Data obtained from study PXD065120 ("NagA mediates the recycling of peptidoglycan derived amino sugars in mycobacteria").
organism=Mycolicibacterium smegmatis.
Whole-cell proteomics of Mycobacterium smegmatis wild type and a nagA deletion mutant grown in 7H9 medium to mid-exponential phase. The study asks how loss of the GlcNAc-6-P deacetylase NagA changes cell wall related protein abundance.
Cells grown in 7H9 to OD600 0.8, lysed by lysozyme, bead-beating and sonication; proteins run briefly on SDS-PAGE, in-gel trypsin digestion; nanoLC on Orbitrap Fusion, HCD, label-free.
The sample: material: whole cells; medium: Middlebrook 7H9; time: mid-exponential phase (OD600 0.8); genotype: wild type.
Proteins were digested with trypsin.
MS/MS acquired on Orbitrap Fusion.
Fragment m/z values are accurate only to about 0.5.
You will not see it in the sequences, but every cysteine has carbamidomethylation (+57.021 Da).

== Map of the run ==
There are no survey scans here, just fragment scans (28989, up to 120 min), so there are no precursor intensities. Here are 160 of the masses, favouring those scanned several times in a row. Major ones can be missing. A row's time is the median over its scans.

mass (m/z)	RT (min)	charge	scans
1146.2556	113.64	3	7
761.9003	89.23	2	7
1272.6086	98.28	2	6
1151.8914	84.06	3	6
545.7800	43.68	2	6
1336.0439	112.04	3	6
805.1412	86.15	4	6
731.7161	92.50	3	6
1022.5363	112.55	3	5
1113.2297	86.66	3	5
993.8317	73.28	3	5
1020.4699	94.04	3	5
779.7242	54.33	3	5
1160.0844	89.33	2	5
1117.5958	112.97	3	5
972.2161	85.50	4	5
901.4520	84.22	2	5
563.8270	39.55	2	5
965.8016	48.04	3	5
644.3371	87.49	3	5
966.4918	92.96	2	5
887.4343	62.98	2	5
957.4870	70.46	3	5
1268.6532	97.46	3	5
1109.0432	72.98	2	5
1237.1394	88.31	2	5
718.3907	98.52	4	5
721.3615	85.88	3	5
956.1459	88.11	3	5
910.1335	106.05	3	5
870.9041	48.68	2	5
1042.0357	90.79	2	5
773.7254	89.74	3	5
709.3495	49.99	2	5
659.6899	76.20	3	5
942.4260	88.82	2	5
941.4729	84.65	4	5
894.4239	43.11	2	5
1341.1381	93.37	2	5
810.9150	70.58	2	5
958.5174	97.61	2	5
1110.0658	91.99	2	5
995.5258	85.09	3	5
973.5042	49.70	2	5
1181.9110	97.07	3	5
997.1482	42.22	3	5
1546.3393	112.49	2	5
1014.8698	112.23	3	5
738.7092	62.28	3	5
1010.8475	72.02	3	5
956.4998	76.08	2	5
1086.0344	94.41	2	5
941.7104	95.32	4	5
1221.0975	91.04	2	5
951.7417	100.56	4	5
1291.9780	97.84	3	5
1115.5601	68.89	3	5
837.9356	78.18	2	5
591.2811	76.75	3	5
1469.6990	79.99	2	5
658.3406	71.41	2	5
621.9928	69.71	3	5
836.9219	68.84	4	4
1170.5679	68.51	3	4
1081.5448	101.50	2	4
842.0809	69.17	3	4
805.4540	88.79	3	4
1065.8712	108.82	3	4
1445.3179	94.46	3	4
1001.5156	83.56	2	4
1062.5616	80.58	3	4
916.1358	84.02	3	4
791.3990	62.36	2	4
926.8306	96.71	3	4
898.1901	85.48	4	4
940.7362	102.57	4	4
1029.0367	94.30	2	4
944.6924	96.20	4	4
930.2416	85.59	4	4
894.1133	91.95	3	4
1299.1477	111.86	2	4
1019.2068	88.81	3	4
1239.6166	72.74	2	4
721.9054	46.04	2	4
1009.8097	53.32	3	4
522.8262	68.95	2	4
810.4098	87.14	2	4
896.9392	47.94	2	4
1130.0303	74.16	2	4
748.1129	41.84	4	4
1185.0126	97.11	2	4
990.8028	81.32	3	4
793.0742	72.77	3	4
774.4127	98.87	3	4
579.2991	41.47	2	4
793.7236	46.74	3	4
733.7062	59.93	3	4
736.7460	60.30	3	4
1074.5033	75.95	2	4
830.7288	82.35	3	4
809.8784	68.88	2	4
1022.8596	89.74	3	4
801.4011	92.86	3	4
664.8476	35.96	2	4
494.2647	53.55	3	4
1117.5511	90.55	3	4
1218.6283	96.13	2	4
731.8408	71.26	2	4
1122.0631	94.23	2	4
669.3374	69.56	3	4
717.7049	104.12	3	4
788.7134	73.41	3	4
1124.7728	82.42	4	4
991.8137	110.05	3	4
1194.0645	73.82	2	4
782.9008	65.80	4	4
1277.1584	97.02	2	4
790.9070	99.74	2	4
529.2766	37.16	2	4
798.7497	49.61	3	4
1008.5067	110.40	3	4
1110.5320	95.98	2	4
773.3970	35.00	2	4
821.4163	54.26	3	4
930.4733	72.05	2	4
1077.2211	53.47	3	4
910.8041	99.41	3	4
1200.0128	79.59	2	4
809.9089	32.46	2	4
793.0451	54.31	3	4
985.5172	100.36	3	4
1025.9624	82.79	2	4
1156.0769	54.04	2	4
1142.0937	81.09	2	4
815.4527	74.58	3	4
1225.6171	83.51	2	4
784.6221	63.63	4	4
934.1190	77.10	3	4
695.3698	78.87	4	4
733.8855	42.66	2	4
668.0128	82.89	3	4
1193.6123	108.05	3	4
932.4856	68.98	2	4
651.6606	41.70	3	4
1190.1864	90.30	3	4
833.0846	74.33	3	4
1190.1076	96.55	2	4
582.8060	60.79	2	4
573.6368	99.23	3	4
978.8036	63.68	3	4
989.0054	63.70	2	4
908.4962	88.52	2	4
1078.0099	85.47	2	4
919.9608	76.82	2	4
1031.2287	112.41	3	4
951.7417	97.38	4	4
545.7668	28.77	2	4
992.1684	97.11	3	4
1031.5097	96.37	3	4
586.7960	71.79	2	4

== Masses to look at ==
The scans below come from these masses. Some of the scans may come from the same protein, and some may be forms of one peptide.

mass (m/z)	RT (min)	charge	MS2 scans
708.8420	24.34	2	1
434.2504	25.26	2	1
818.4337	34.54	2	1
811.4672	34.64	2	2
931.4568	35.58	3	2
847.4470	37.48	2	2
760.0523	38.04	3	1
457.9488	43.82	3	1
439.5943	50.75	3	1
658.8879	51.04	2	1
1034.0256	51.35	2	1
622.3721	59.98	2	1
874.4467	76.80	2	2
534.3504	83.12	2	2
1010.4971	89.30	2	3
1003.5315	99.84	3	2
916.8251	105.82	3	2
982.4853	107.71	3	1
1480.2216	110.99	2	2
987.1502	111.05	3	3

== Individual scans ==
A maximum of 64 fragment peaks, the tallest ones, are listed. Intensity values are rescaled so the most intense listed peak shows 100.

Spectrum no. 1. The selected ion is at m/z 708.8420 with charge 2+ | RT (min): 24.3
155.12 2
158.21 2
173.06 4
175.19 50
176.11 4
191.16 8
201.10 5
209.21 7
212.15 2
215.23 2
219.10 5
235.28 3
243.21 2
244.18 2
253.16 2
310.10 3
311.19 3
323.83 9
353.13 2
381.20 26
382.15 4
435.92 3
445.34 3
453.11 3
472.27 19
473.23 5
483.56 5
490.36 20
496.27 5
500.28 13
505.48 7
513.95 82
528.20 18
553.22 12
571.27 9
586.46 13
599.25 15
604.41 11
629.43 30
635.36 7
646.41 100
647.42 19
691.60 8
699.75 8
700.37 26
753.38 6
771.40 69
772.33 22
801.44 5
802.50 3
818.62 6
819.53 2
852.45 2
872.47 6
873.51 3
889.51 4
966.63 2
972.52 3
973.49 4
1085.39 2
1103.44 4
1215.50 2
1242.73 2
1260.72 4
Peptide call: FAGDHAGDPAFRR
Conf.: 0.99
Fragment matches: 175.19 -> y(1), 646.41 -> y(5), 381.20 -> y(6)²⁺, 889.51 -> y(8), 445.34 -> y(8)²⁺, 513.95 -> y(9)²⁺, 635.36 -> y(12)²⁺, 219.10 -> b(2), 528.20 -> b(5), 599.25 -> b(6), 771.40 -> b(8), 1242.73 -> b(12), 158.21 -> y(1)-NH3, 629.43 -> y(5)-NH3, 801.44 -> y(7)-NH3, 872.47 -> y(8)-NH3, 201.10 -> b(2)-H2O, 753.38 -> b(8)-H2O, 191.16 -> a(2), 500.28 -> a(5), 571.27 -> y(10)²⁺ or a(6), 647.42 -> y(5) 13C, 772.33 -> b(8) 13C, 802.50 -> y(7)-NH3 13C, 873.51 -> y(8)-NH3 13C

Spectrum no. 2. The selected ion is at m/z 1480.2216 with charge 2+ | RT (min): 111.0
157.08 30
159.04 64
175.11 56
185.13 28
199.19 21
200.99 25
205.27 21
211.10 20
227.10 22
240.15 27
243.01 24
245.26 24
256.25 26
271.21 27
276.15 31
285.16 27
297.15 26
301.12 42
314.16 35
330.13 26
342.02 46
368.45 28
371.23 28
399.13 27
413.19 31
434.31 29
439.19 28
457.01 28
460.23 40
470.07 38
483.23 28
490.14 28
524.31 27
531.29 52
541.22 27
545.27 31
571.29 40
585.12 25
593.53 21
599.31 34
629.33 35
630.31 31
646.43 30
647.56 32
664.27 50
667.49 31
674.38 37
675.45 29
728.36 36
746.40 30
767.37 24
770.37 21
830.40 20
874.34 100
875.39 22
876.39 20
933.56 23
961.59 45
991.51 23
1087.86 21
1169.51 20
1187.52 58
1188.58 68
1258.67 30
Peptide call: DGQVGFAALDVFAAEPLAPESPLWSDEK
Conf.: 0.90
Fragment matches: 276.15 -> y(2), 664.27 -> y(5), 874.34 -> y(7), 961.59 -> y(8), 1187.52 -> y(10), 1258.67 -> y(11), 301.12 -> b(3), 746.40 -> b(8), 1169.51 -> y(10)-H2O, 439.19 -> b(5)-H2O, 728.36 -> b(8)-H2O, 159.04 -> immonium W, 875.39 -> y(7) 13C

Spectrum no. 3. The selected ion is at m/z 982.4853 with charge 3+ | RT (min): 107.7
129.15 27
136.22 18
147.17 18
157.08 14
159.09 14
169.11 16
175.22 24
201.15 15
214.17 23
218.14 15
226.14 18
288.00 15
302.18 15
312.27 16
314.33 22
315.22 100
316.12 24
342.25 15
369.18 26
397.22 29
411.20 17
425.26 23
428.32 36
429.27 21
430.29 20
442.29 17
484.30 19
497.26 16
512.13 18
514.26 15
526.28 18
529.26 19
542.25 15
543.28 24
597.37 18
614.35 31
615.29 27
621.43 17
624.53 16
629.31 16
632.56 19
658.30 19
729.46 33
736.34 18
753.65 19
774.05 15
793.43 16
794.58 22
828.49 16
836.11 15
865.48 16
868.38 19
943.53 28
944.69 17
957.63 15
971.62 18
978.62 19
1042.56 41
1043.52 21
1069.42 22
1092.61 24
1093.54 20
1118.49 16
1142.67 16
Peptide call: VNAEDIPFGFGDDQIDAVVDVTAELPAK
Conf.: 0.90
Fragment matches: 147.17 -> y(1), 218.14 -> y(2), 315.22 -> y(3), 428.32 -> y(4), 729.46 -> y(7), 828.49 -> y(8), 1042.56 -> y(10), 214.17 -> b(2), 529.26 -> b(5), 753.65 -> b(14)²⁺, 129.15 -> y(1)-H2O, 201.15 -> y(2)-NH3, 397.22 -> b(4)-NH3, 614.35 -> a(6), 943.53 -> y(9) or b(9), 1043.52 -> y(10) 13C

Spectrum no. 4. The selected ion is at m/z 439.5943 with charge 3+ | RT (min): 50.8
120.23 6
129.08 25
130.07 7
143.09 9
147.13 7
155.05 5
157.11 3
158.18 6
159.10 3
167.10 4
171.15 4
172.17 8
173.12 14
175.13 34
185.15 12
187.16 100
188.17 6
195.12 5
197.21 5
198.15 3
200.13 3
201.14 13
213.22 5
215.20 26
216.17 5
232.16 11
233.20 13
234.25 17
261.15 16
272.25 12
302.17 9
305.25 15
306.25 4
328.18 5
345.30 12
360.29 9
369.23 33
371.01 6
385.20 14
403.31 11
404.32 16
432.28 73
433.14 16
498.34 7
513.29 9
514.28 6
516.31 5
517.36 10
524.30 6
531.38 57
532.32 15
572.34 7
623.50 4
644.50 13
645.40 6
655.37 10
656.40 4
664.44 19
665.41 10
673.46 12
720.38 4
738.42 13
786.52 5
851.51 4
Peptide call: AAKPGFTLVSLGR
Conf.: 0.99
Fragment matches: 175.13 -> y(1), 232.16 -> y(2), 345.30 -> y(3), 173.12 -> y(3)²⁺, 432.28 -> y(4), 531.38 -> y(5), 644.50 -> y(6), 623.50 -> y(12)²⁺, 143.09 -> b(2), 213.22 -> b(5)²⁺, 572.34 -> b(6), 673.46 -> b(7), 786.52 -> b(8), 157.11 -> y(1)-H2O, 158.18 -> y(1)-NH3, 215.20 -> y(2)-NH3, 513.29 -> y(5)-H2O, 655.37 -> b(7)-H2O, 120.23 -> immonium F, 433.14 -> y(4) 13C, 532.32 -> y(5) 13C, 645.40 -> y(6) 13C

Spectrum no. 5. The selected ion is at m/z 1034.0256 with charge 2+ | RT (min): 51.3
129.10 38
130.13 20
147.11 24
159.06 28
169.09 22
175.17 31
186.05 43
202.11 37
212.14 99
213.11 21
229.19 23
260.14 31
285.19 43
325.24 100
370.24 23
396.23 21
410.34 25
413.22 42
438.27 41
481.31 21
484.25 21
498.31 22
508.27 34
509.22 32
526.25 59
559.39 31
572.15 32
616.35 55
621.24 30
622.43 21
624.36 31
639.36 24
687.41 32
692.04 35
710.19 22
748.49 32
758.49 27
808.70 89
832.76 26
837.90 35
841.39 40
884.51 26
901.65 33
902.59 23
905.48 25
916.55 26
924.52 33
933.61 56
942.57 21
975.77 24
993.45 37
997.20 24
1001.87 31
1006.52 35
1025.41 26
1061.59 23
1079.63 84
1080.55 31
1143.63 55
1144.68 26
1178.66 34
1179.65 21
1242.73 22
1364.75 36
Peptide call: SNPNLLWVHTM[Oxidation]AAGGGGQIK
Conf.: 0.99
Fragment matches: 147.11 -> y(1), 260.14 -> y(2), 559.39 -> y(6), 616.35 -> y(7), 687.41 -> y(8), 758.49 -> y(9), 905.48 -> y(10), 1006.52 -> y(11), 1143.63 -> y(12), 1242.73 -> y(13), 933.61 -> y(18)²⁺, 202.11 -> b(2), 413.22 -> b(4), 526.25 -> b(5), 639.36 -> b(6), 924.52 -> b(8), 1061.59 -> b(9), 129.10 -> y(1)-H2O, 370.24 -> y(3)-H2O, 484.25 -> y(5)-H2O, 396.23 -> b(4)-NH3, 508.27 -> b(5)-H2O, 498.31 -> a(5), 159.06 -> immonium W, 1144.68 -> y(12) 13C

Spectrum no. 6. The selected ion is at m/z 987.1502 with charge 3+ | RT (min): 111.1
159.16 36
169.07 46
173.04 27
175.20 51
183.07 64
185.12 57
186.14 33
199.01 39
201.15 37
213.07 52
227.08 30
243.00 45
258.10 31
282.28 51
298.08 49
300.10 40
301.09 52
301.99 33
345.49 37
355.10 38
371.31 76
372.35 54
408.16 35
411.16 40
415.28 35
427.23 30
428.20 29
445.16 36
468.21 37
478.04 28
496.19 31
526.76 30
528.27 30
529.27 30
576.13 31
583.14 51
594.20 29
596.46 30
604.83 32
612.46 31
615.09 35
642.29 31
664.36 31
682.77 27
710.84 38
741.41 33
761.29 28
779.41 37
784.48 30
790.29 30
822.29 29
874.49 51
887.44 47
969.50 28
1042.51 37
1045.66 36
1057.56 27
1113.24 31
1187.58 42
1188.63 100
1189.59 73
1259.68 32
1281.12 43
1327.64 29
The same neutral mass as scan 2, in a different charge state and at about the same time. Recurring here: that scan's b(3), y(5), y(7) and y(10).
Peptide call: DGQVGFAALDVFAAEPLAPESPLWSDEK
Conf.: 0.90
Fragment matches: 478.04 -> y(4), 664.36 -> y(5), 874.49 -> y(7), 1187.58 -> y(10), 594.20 -> y(10)²⁺, 1281.12 -> y(24)²⁺, 173.04 -> b(2), 301.09 -> b(3), 887.44 -> b(18)²⁺, 159.16 -> immonium W

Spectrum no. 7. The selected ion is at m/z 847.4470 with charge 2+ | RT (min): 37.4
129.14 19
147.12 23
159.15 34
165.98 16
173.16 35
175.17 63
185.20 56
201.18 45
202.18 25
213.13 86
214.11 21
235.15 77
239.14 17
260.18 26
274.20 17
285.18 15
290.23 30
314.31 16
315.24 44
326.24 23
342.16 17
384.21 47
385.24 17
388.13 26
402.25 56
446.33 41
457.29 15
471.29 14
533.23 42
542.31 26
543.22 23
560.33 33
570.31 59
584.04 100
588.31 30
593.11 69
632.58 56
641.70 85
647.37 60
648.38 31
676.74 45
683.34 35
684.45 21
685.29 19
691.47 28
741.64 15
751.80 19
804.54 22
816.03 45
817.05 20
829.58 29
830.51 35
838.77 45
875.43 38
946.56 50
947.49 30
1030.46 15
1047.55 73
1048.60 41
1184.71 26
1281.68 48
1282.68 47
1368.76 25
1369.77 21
Peptide call: VLISPHTAALNSAEDR
Conf.: 0.99
Fragment matches: 175.17 -> y(1), 290.23 -> y(2), 691.47 -> y(6), 804.54 -> y(7), 875.43 -> y(8), 946.56 -> y(9), 1047.55 -> y(10), 1184.71 -> y(11), 593.11 -> y(11)²⁺, 1281.68 -> y(12), 641.70 -> y(12)²⁺, 1368.76 -> y(13), 741.64 -> y(14)²⁺, 213.13 -> b(2), 326.24 -> b(3), 647.37 -> b(6), 1030.46 -> y(10)-NH3, 185.20 -> a(2), 838.77 -> precursor-H2O²⁺, 648.38 -> b(6) 13C, 947.49 -> y(9) 13C, 1048.60 -> y(10) 13C, 1282.68 -> y(12) 13C, 1369.77 -> y(13) 13C

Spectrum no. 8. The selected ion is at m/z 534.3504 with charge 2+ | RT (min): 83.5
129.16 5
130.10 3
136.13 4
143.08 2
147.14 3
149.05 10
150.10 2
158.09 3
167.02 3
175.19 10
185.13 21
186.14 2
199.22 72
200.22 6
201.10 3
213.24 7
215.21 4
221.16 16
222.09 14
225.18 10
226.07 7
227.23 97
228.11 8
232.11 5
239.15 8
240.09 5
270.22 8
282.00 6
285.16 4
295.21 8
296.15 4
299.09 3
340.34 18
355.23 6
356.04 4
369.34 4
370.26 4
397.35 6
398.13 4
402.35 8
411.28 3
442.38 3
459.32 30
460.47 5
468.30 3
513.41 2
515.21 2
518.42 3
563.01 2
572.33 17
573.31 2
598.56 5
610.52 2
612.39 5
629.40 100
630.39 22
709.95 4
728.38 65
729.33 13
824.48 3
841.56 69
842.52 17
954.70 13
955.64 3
Peptide call: ILLVGLGGIGR
Conf.: 0.99
Fragment matches: 175.19 -> y(1), 232.11 -> y(2), 402.35 -> y(4), 459.32 -> y(5), 572.33 -> y(6), 629.40 -> y(7), 728.38 -> y(8), 841.56 -> y(9), 954.70 -> y(10), 227.23 -> b(2), 340.34 -> b(3), 158.09 -> y(1)-NH3, 215.21 -> y(2)-NH3, 442.38 -> y(5)-NH3, 612.39 -> y(7)-NH3, 824.48 -> y(9)-NH3, 199.22 -> a(2), 460.47 -> y(5) 13C, 573.31 -> y(6) 13C, 630.39 -> y(7) 13C, 729.33 -> y(8) 13C, 842.52 -> y(9) 13C, 955.64 -> y(10) 13C

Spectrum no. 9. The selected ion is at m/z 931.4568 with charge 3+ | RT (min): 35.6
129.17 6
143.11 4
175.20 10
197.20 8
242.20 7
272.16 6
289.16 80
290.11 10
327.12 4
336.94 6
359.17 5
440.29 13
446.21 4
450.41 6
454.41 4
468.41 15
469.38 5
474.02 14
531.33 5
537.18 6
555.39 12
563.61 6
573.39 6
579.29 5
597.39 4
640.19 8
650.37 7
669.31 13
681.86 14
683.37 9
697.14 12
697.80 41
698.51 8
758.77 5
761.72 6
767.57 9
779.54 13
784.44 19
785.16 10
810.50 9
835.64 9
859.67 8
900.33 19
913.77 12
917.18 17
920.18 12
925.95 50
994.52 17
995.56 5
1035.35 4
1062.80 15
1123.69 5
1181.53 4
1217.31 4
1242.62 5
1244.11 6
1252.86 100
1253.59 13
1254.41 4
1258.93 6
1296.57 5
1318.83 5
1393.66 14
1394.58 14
Peptide call: AAVAEARPLDETHATLAEAGEREDNR
Conf.: 0.99
Fragment matches: 175.20 -> y(1), 289.16 -> y(2), 474.02 -> y(8)²⁺, 785.16 -> y(14)²⁺, 900.33 -> y(16)²⁺, 1062.80 -> y(19)²⁺, 143.11 -> b(2), 242.20 -> b(3), 669.31 -> b(7), 440.29 -> b(9)²⁺, 994.52 -> b(10), 1123.69 -> b(11), 767.57 -> b(15)²⁺, 859.67 -> b(17)²⁺, 640.19 -> b(19)³⁺, 1252.86 -> b(24)²⁺, 272.16 -> y(2)-NH3, 1242.62 -> y(11)-NH3, 835.64 -> y(15)²⁺ or b(24)³⁺, 995.56 -> b(10) 13C

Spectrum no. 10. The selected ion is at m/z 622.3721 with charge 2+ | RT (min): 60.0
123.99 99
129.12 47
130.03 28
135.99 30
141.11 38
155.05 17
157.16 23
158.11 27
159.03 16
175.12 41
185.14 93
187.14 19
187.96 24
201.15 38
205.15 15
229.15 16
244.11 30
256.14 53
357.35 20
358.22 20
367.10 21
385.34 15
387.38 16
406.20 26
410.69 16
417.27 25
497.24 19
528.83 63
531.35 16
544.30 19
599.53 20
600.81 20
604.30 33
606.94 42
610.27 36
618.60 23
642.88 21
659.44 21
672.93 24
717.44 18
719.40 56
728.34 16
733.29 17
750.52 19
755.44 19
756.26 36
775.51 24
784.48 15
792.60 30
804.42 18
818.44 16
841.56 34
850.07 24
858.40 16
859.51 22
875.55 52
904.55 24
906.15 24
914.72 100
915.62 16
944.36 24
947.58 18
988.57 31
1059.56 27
Peptide call: LAALGVTVVGTSR
Conf.: 0.99
Fragment matches: 175.12 -> y(1), 719.40 -> y(7), 818.44 -> y(8), 875.55 -> y(9), 988.57 -> y(10), 1059.56 -> y(11), 185.14 -> b(2), 256.14 -> b(3), 158.11 -> y(1)-NH3, 244.11 -> y(2)-H2O, 157.16 -> a(2)

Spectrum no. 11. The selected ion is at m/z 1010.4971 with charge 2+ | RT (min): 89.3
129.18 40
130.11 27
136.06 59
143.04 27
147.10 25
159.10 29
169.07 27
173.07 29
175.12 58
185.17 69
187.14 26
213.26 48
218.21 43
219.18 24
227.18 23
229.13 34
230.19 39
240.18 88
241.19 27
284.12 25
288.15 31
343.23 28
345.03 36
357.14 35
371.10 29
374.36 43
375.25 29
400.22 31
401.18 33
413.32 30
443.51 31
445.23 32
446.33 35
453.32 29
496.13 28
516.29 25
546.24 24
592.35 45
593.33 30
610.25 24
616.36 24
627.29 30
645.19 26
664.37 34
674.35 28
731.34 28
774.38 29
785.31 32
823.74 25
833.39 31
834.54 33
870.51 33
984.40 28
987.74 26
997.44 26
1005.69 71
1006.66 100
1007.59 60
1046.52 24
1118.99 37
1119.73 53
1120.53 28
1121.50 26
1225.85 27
Peptide call: GTVEGDEDVIGDGIAFAGVAK
Conf.: 0.99
Fragment matches: 147.10 -> y(1), 218.21 -> y(2), 374.36 -> y(4), 445.23 -> y(5), 592.35 -> y(6), 833.39 -> y(9), 1005.69 -> y(11), 1118.99 -> y(12), 159.10 -> b(2), 129.18 -> y(1)-H2O, 240.18 -> b(3)-H2O, 785.31 -> b(8)-H2O, 997.44 -> b(10)-H2O, 230.19 -> a(3)

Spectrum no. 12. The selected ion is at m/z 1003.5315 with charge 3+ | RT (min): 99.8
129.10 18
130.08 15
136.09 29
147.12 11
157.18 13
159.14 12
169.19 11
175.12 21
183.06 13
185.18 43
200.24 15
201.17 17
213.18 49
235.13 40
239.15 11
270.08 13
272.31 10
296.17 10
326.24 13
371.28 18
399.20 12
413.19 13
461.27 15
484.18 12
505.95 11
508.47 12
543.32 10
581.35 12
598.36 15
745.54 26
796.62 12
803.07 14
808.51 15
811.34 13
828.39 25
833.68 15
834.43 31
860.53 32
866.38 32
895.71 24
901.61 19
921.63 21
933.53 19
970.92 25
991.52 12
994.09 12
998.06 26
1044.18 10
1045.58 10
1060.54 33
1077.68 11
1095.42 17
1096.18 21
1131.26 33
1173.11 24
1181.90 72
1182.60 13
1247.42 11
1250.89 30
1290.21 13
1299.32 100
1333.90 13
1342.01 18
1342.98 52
Relative to scan 7, this peptide measures about 1314.69 Da heavier. Recurring here: that scan's b(2), b(3) and y(1).
Peptide call: VLISPHTAALNSAEDRLIADLFAENATR
Conf.: 0.99
Fragment matches: 175.12 -> y(1), 461.27 -> y(4), 808.51 -> y(7), 921.63 -> y(8), 745.54 -> y(13)²⁺, 803.07 -> y(14)²⁺, 1060.54 -> y(19)²⁺, 1131.26 -> y(21)²⁺, 1181.90 -> y(22)²⁺, 866.38 -> y(24)³⁺, 970.92 -> y(27)³⁺, 213.18 -> b(2), 326.24 -> b(3), 413.19 -> b(4), 157.18 -> y(1)-H2O, 185.18 -> a(2), 1333.90 -> y(12) or y(25)-NH3²⁺

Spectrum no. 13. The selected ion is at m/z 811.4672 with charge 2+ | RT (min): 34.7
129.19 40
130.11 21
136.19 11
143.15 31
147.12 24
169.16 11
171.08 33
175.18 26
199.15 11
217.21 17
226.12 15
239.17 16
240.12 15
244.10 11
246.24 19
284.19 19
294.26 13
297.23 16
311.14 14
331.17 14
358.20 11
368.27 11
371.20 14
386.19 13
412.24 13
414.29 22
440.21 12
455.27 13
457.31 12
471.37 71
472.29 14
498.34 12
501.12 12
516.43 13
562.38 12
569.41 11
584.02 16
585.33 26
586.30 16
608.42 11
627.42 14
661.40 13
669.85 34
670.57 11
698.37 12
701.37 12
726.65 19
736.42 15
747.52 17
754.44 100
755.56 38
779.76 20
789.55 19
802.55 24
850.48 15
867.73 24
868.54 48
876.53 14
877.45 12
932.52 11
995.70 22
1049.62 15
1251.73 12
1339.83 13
Peptide call: AVISGAQKLPADGPAVK
Conf.: 0.99
Fragment matches: 147.12 -> y(1), 246.24 -> y(2), 414.29 -> y(4), 471.37 -> y(5), 586.30 -> y(6), 754.44 -> y(8), 995.70 -> y(10), 498.34 -> y(10)²⁺, 562.38 -> y(11)²⁺, 1251.73 -> y(13), 669.85 -> y(14)²⁺, 726.65 -> y(15)²⁺, 171.08 -> b(2), 284.19 -> b(3), 371.20 -> b(4), 627.42 -> b(7), 868.54 -> b(9), 129.19 -> y(1)-H2O, 736.42 -> y(8)-H2O, 143.15 -> a(2), 850.48 -> y(9)-NH3 or b(9)-H2O, 802.55 -> precursor-H2O²⁺, 472.29 -> y(5) 13C

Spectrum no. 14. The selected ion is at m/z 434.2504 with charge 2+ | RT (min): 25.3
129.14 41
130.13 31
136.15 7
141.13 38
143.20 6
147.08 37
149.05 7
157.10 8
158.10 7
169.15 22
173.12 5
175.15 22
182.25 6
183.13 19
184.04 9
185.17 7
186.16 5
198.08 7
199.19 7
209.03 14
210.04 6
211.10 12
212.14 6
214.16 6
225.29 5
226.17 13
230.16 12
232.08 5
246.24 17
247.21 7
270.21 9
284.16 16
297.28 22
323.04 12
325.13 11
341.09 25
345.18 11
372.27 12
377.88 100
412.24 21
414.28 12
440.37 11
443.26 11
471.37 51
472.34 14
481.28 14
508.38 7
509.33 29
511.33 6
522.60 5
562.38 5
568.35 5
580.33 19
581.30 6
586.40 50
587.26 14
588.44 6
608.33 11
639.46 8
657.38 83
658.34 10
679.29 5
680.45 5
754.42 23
Against scan 13, this peptide measures about 754.43 Da lighter. Recurring here: that scan's y(1), y(2), y(4), y(5), y(6) and y(8).
Peptide call: LPADGPAVK
Conf.: 0.99
Fragment matches: 147.08 -> y(1), 246.24 -> y(2), 414.28 -> y(4), 471.37 -> y(5), 586.40 -> y(6), 657.38 -> y(7), 754.42 -> y(8), 377.88 -> y(8)²⁺, 211.10 -> b(2), 129.14 -> y(1)-H2O, 568.35 -> y(6)-H2O, 183.13 -> a(2), 472.34 -> y(5) 13C, 587.26 -> y(6) 13C, 658.34 -> y(7) 13C

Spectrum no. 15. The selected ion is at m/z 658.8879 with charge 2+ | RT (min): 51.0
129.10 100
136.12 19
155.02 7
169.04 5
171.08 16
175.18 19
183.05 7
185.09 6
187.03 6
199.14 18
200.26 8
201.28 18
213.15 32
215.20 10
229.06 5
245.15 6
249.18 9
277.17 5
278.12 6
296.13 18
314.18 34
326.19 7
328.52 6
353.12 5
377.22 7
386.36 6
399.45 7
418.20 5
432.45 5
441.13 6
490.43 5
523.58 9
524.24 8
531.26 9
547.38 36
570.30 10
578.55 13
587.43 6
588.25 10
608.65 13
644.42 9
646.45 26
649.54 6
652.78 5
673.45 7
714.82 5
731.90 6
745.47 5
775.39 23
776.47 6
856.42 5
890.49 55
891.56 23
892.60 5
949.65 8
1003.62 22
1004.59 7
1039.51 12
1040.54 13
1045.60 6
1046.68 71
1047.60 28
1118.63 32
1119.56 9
Same neutral mass as scan 4, in a different charge state and at about the same time. Recurring here: that scan's b(7), y(1), y(4), y(5) and y(6).
Peptide call: AAKPGFTLVSLGR
Conf.: 0.99
Fragment matches: 175.18 -> y(1), 432.45 -> y(4), 531.26 -> y(5), 644.42 -> y(6), 745.47 -> y(7), 949.65 -> y(9), 1046.68 -> y(10), 588.25 -> y(11)²⁺, 673.45 -> b(7), 215.20 -> y(2)-NH3, 1047.60 -> y(10) 13C

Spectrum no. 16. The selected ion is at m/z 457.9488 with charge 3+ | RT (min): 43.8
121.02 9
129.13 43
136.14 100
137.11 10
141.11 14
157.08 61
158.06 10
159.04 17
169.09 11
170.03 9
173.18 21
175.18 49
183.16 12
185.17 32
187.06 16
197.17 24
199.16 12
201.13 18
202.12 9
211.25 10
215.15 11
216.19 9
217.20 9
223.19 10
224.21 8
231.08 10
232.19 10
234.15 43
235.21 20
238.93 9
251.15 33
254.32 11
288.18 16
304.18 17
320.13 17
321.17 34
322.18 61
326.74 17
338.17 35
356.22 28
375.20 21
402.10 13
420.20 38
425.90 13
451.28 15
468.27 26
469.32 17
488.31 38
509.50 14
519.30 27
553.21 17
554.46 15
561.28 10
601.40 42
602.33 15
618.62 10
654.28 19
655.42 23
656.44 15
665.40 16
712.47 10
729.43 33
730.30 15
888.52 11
Peptide call: KLAALGVTVVGTSR
Conf.: 0.99
Fragment matches: 175.18 -> y(1), 420.20 -> y(4), 519.30 -> y(5), 157.08 -> y(1)-H2O or b(3)²⁺

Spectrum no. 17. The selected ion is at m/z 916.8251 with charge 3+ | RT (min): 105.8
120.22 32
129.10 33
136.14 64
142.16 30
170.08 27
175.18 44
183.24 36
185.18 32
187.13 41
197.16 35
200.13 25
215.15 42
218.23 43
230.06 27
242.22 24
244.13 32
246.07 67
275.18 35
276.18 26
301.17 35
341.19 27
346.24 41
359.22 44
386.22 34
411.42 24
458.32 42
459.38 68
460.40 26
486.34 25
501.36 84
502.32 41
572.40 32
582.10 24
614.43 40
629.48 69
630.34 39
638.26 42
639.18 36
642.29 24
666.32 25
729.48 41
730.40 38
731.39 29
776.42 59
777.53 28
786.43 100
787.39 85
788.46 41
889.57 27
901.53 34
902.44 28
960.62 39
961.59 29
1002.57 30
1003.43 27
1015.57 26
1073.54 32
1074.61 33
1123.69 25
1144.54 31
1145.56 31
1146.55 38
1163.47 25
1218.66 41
Peptide call: ITFTTSAGVHAEPLAEYALFGLLAGAK
Conf.: 0.90
Fragment matches: 218.23 -> y(2), 275.18 -> y(3), 346.24 -> y(4), 459.38 -> y(5), 230.06 -> y(5)²⁺, 572.40 -> y(6), 629.48 -> y(7), 776.42 -> y(8), 889.57 -> y(9), 960.62 -> y(10), 1123.69 -> y(11), 215.15 -> b(2), 1015.57 -> b(10), 1145.56 -> b(22)²⁺, 129.10 -> y(1)-H2O, 200.13 -> y(2)-H2O, 197.16 -> b(2)-H2O, 187.13 -> a(2), 120.22 -> immonium F, 136.14 -> immonium Y, 460.40 -> y(5) 13C, 777.53 -> y(8) 13C, 961.59 -> y(10) 13C

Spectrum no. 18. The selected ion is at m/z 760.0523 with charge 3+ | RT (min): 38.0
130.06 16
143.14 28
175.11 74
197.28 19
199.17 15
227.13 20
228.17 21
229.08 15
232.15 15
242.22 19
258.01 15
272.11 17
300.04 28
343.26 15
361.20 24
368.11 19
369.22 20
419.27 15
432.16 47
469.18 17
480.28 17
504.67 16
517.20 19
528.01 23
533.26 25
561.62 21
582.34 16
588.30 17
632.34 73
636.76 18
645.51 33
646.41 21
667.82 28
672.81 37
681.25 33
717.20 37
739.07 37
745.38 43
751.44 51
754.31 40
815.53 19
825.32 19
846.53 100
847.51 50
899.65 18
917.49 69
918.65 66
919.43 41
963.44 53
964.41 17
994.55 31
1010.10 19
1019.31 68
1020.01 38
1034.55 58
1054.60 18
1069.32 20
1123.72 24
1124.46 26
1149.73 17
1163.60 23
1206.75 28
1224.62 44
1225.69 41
Relative to scan 9, this peptide measures about 514.21 Da lighter. Shared peaks include scan 9's b(2), b(3), b(10), b(11) and y(1). Shifted by that mass, divided by the ion's charge: scan 9's y(14)²⁺ to 528.01 (y(10)²⁺ here).
Peptide call: AAVAEARPLDETHATLAEAGER
Conf.: 0.99
Fragment matches: 175.11 -> y(1), 361.20 -> y(3), 432.16 -> y(4), 632.34 -> y(6), 745.38 -> y(7), 846.53 -> y(8), 917.49 -> y(9), 1054.60 -> y(10), 528.01 -> y(10)²⁺, 1019.31 -> y(19)²⁺, 143.14 -> b(2), 242.22 -> b(3), 994.55 -> b(10), 1123.72 -> b(11), 1224.62 -> b(12), 681.25 -> b(13)²⁺, 717.20 -> b(14)²⁺, 343.26 -> y(3)-H2O, 1010.10 -> y(19)-H2O²⁺, 754.31 -> precursor-H2O³⁺, 847.51 -> y(8) 13C, 1225.69 -> b(12) 13C

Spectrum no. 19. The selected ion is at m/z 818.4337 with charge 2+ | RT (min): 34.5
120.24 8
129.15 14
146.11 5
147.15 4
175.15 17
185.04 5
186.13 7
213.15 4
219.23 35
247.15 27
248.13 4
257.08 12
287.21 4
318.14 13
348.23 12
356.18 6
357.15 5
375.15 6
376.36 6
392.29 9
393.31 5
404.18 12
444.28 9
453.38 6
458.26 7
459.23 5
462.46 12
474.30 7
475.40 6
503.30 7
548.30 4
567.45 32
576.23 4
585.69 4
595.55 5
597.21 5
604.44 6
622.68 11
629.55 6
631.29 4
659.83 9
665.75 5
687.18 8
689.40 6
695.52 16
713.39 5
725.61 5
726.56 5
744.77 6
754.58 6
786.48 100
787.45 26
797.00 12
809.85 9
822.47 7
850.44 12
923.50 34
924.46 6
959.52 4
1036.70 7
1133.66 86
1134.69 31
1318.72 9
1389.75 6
Peptide call: FVAGQPLHPSQGIER
Conf.: 0.99
Fragment matches: 175.15 -> y(1), 474.30 -> y(4), 689.40 -> y(6), 786.48 -> y(7), 923.50 -> y(8), 462.46 -> y(8)²⁺, 1036.70 -> y(9), 1133.66 -> y(10), 567.45 -> y(10)²⁺, 631.29 -> y(11)²⁺, 1318.72 -> y(12), 659.83 -> y(12)²⁺, 1389.75 -> y(13), 247.15 -> b(2), 318.14 -> b(3), 375.15 -> b(4), 503.30 -> b(5), 713.39 -> b(7), 850.44 -> b(8), 287.21 -> y(2)-NH3, 219.23 -> a(2), 822.47 -> a(8), 695.52 -> y(13)²⁺ or b(7)-H2O, 787.45 -> y(7) 13C, 924.46 -> y(8) 13C, 1134.69 -> y(10) 13C

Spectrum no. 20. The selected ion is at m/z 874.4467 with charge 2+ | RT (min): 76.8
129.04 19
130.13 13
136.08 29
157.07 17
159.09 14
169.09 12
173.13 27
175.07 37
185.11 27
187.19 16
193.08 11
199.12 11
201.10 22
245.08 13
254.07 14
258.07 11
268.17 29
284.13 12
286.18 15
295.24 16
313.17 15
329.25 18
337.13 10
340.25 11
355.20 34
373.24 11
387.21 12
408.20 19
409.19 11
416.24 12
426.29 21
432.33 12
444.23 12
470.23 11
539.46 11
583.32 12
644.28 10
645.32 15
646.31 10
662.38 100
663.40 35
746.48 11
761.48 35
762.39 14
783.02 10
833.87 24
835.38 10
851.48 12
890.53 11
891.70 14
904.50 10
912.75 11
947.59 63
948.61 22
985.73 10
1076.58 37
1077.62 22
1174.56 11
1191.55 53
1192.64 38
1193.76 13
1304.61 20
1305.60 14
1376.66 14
Peptide call: ATLSALDEGEVPSGFVR
Conf.: 0.99
Fragment matches: 175.07 -> y(1), 662.38 -> y(6), 761.48 -> y(7), 890.53 -> y(8), 947.59 -> y(9), 1076.58 -> y(10), 1191.55 -> y(11), 1304.61 -> y(12), 173.13 -> b(2), 286.18 -> b(3), 373.24 -> b(4), 444.23 -> b(5), 157.07 -> y(1)-H2O, 645.32 -> y(6)-NH3, 1174.56 -> y(11)-NH3, 268.17 -> b(3)-H2O, 355.20 -> b(4)-H2O, 426.29 -> b(5)-H2O, 416.24 -> a(5), 663.40 -> y(6) 13C, 762.39 -> y(7) 13C, 948.61 -> y(9) 13C, 1077.62 -> y(10) 13C, 1192.64 -> y(11) 13C, 1305.60 -> y(12) 13C

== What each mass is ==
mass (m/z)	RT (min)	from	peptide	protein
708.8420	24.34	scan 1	FAGDHAGDPAFRR	D-isomer specific 2-hydroxyacid dehydrogenase, NAD-binding (A0QXT8)
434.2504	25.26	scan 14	LPADGPAVK	hup
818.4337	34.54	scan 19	FVAGQPLHPSQGIER	cynT
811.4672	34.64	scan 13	AVISGAQKLPADGPAVK	hup
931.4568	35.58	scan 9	AAVAEARPLDETHATLAEAGEREDNR	SUF system FeS assembly protein (I7G8I2)
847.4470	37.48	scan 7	VLISPHTAALNSAEDR	D-isomer specific 2-hydroxyacid dehydrogenase, NAD-binding (A0QXT8)
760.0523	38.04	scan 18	AAVAEARPLDETHATLAEAGER	SUF system FeS assembly protein (I7G8I2)
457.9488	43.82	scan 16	KLAALGVTVVGTSR	D-isomer specific 2-hydroxyacid dehydrogenase, NAD-binding (A0QXT8)
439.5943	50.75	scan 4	AAKPGFTLVSLGR	D-isomer specific 2-hydroxyacid dehydrogenase, NAD-binding (A0QXT8)
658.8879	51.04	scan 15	AAKPGFTLVSLGR	D-isomer specific 2-hydroxyacid dehydrogenase, NAD-binding (A0QXT8)
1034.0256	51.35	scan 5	SNPNLLWVHTM[Oxidation]AAGGGGQIK	D-isomer specific 2-hydroxyacid dehydrogenase, NAD-binding (A0QXT8)
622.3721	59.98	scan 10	LAALGVTVVGTSR	D-isomer specific 2-hydroxyacid dehydrogenase, NAD-binding (A0QXT8)
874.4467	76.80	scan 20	ATLSALDEGEVPSGFVR	cynT
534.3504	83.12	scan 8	ILLVGLGGIGR	D-isomer specific 2-hydroxyacid dehydrogenase, NAD-binding (A0QXT8)
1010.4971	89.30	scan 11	GTVEGDEDVIGDGIAFAGVAK	SUF system FeS assembly protein (I7G8I2)
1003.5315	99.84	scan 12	VLISPHTAALNSAEDRLIADLFAENATR	D-isomer specific 2-hydroxyacid dehydrogenase, NAD-binding (A0QXT8)
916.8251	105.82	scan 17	ITFTTSAGVHAEPLAEYALFGLLAGAK	D-isomer specific 2-hydroxyacid dehydrogenase, NAD-binding (A0QXT8)
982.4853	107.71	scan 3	VNAEDIPFGFGDDQIDAVVDVTAELPAK	mshB
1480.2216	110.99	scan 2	DGQVGFAALDVFAAEPLAPESPLWSDEK	D-isomer specific 2-hydroxyacid dehydrogenase, NAD-binding (A0QXT8)
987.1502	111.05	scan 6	DGQVGFAALDVFAAEPLAPESPLWSDEK	D-isomer specific 2-hydroxyacid dehydrogenase, NAD-binding (A0QXT8)

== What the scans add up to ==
- Scans 1, 2, 4, 5, 6, 7, 8, 10, 12, 15, 16 and 17: 10 peptides of D-isomer specific 2-hydroxyacid dehydrogenase, NAD-binding (MSMEG_3422, A0QXT8). These scans cover residues 36-48, 83-102, 114-140, 168-178, 183-196, 244-256 and 271-326 of its 343 residues.
- Scans 9, 11 and 18: 3 peptides of SUF system FeS assembly protein (MSMEI_3047, I7G8I2). These scans cover residues 102-122 and 139-164 of its 164 residues.
- Scans 13 and 14: 2 peptides of DNA-binding protein HupB (hup, Q9ZHC5). These scans cover residues 87-103 of its 208 residues.
- Scans 19 and 20: 2 peptides of Carbonic anhydrase (cynT, A0R566). These scans cover residues 20-34 and 112-128 of its 206 residues.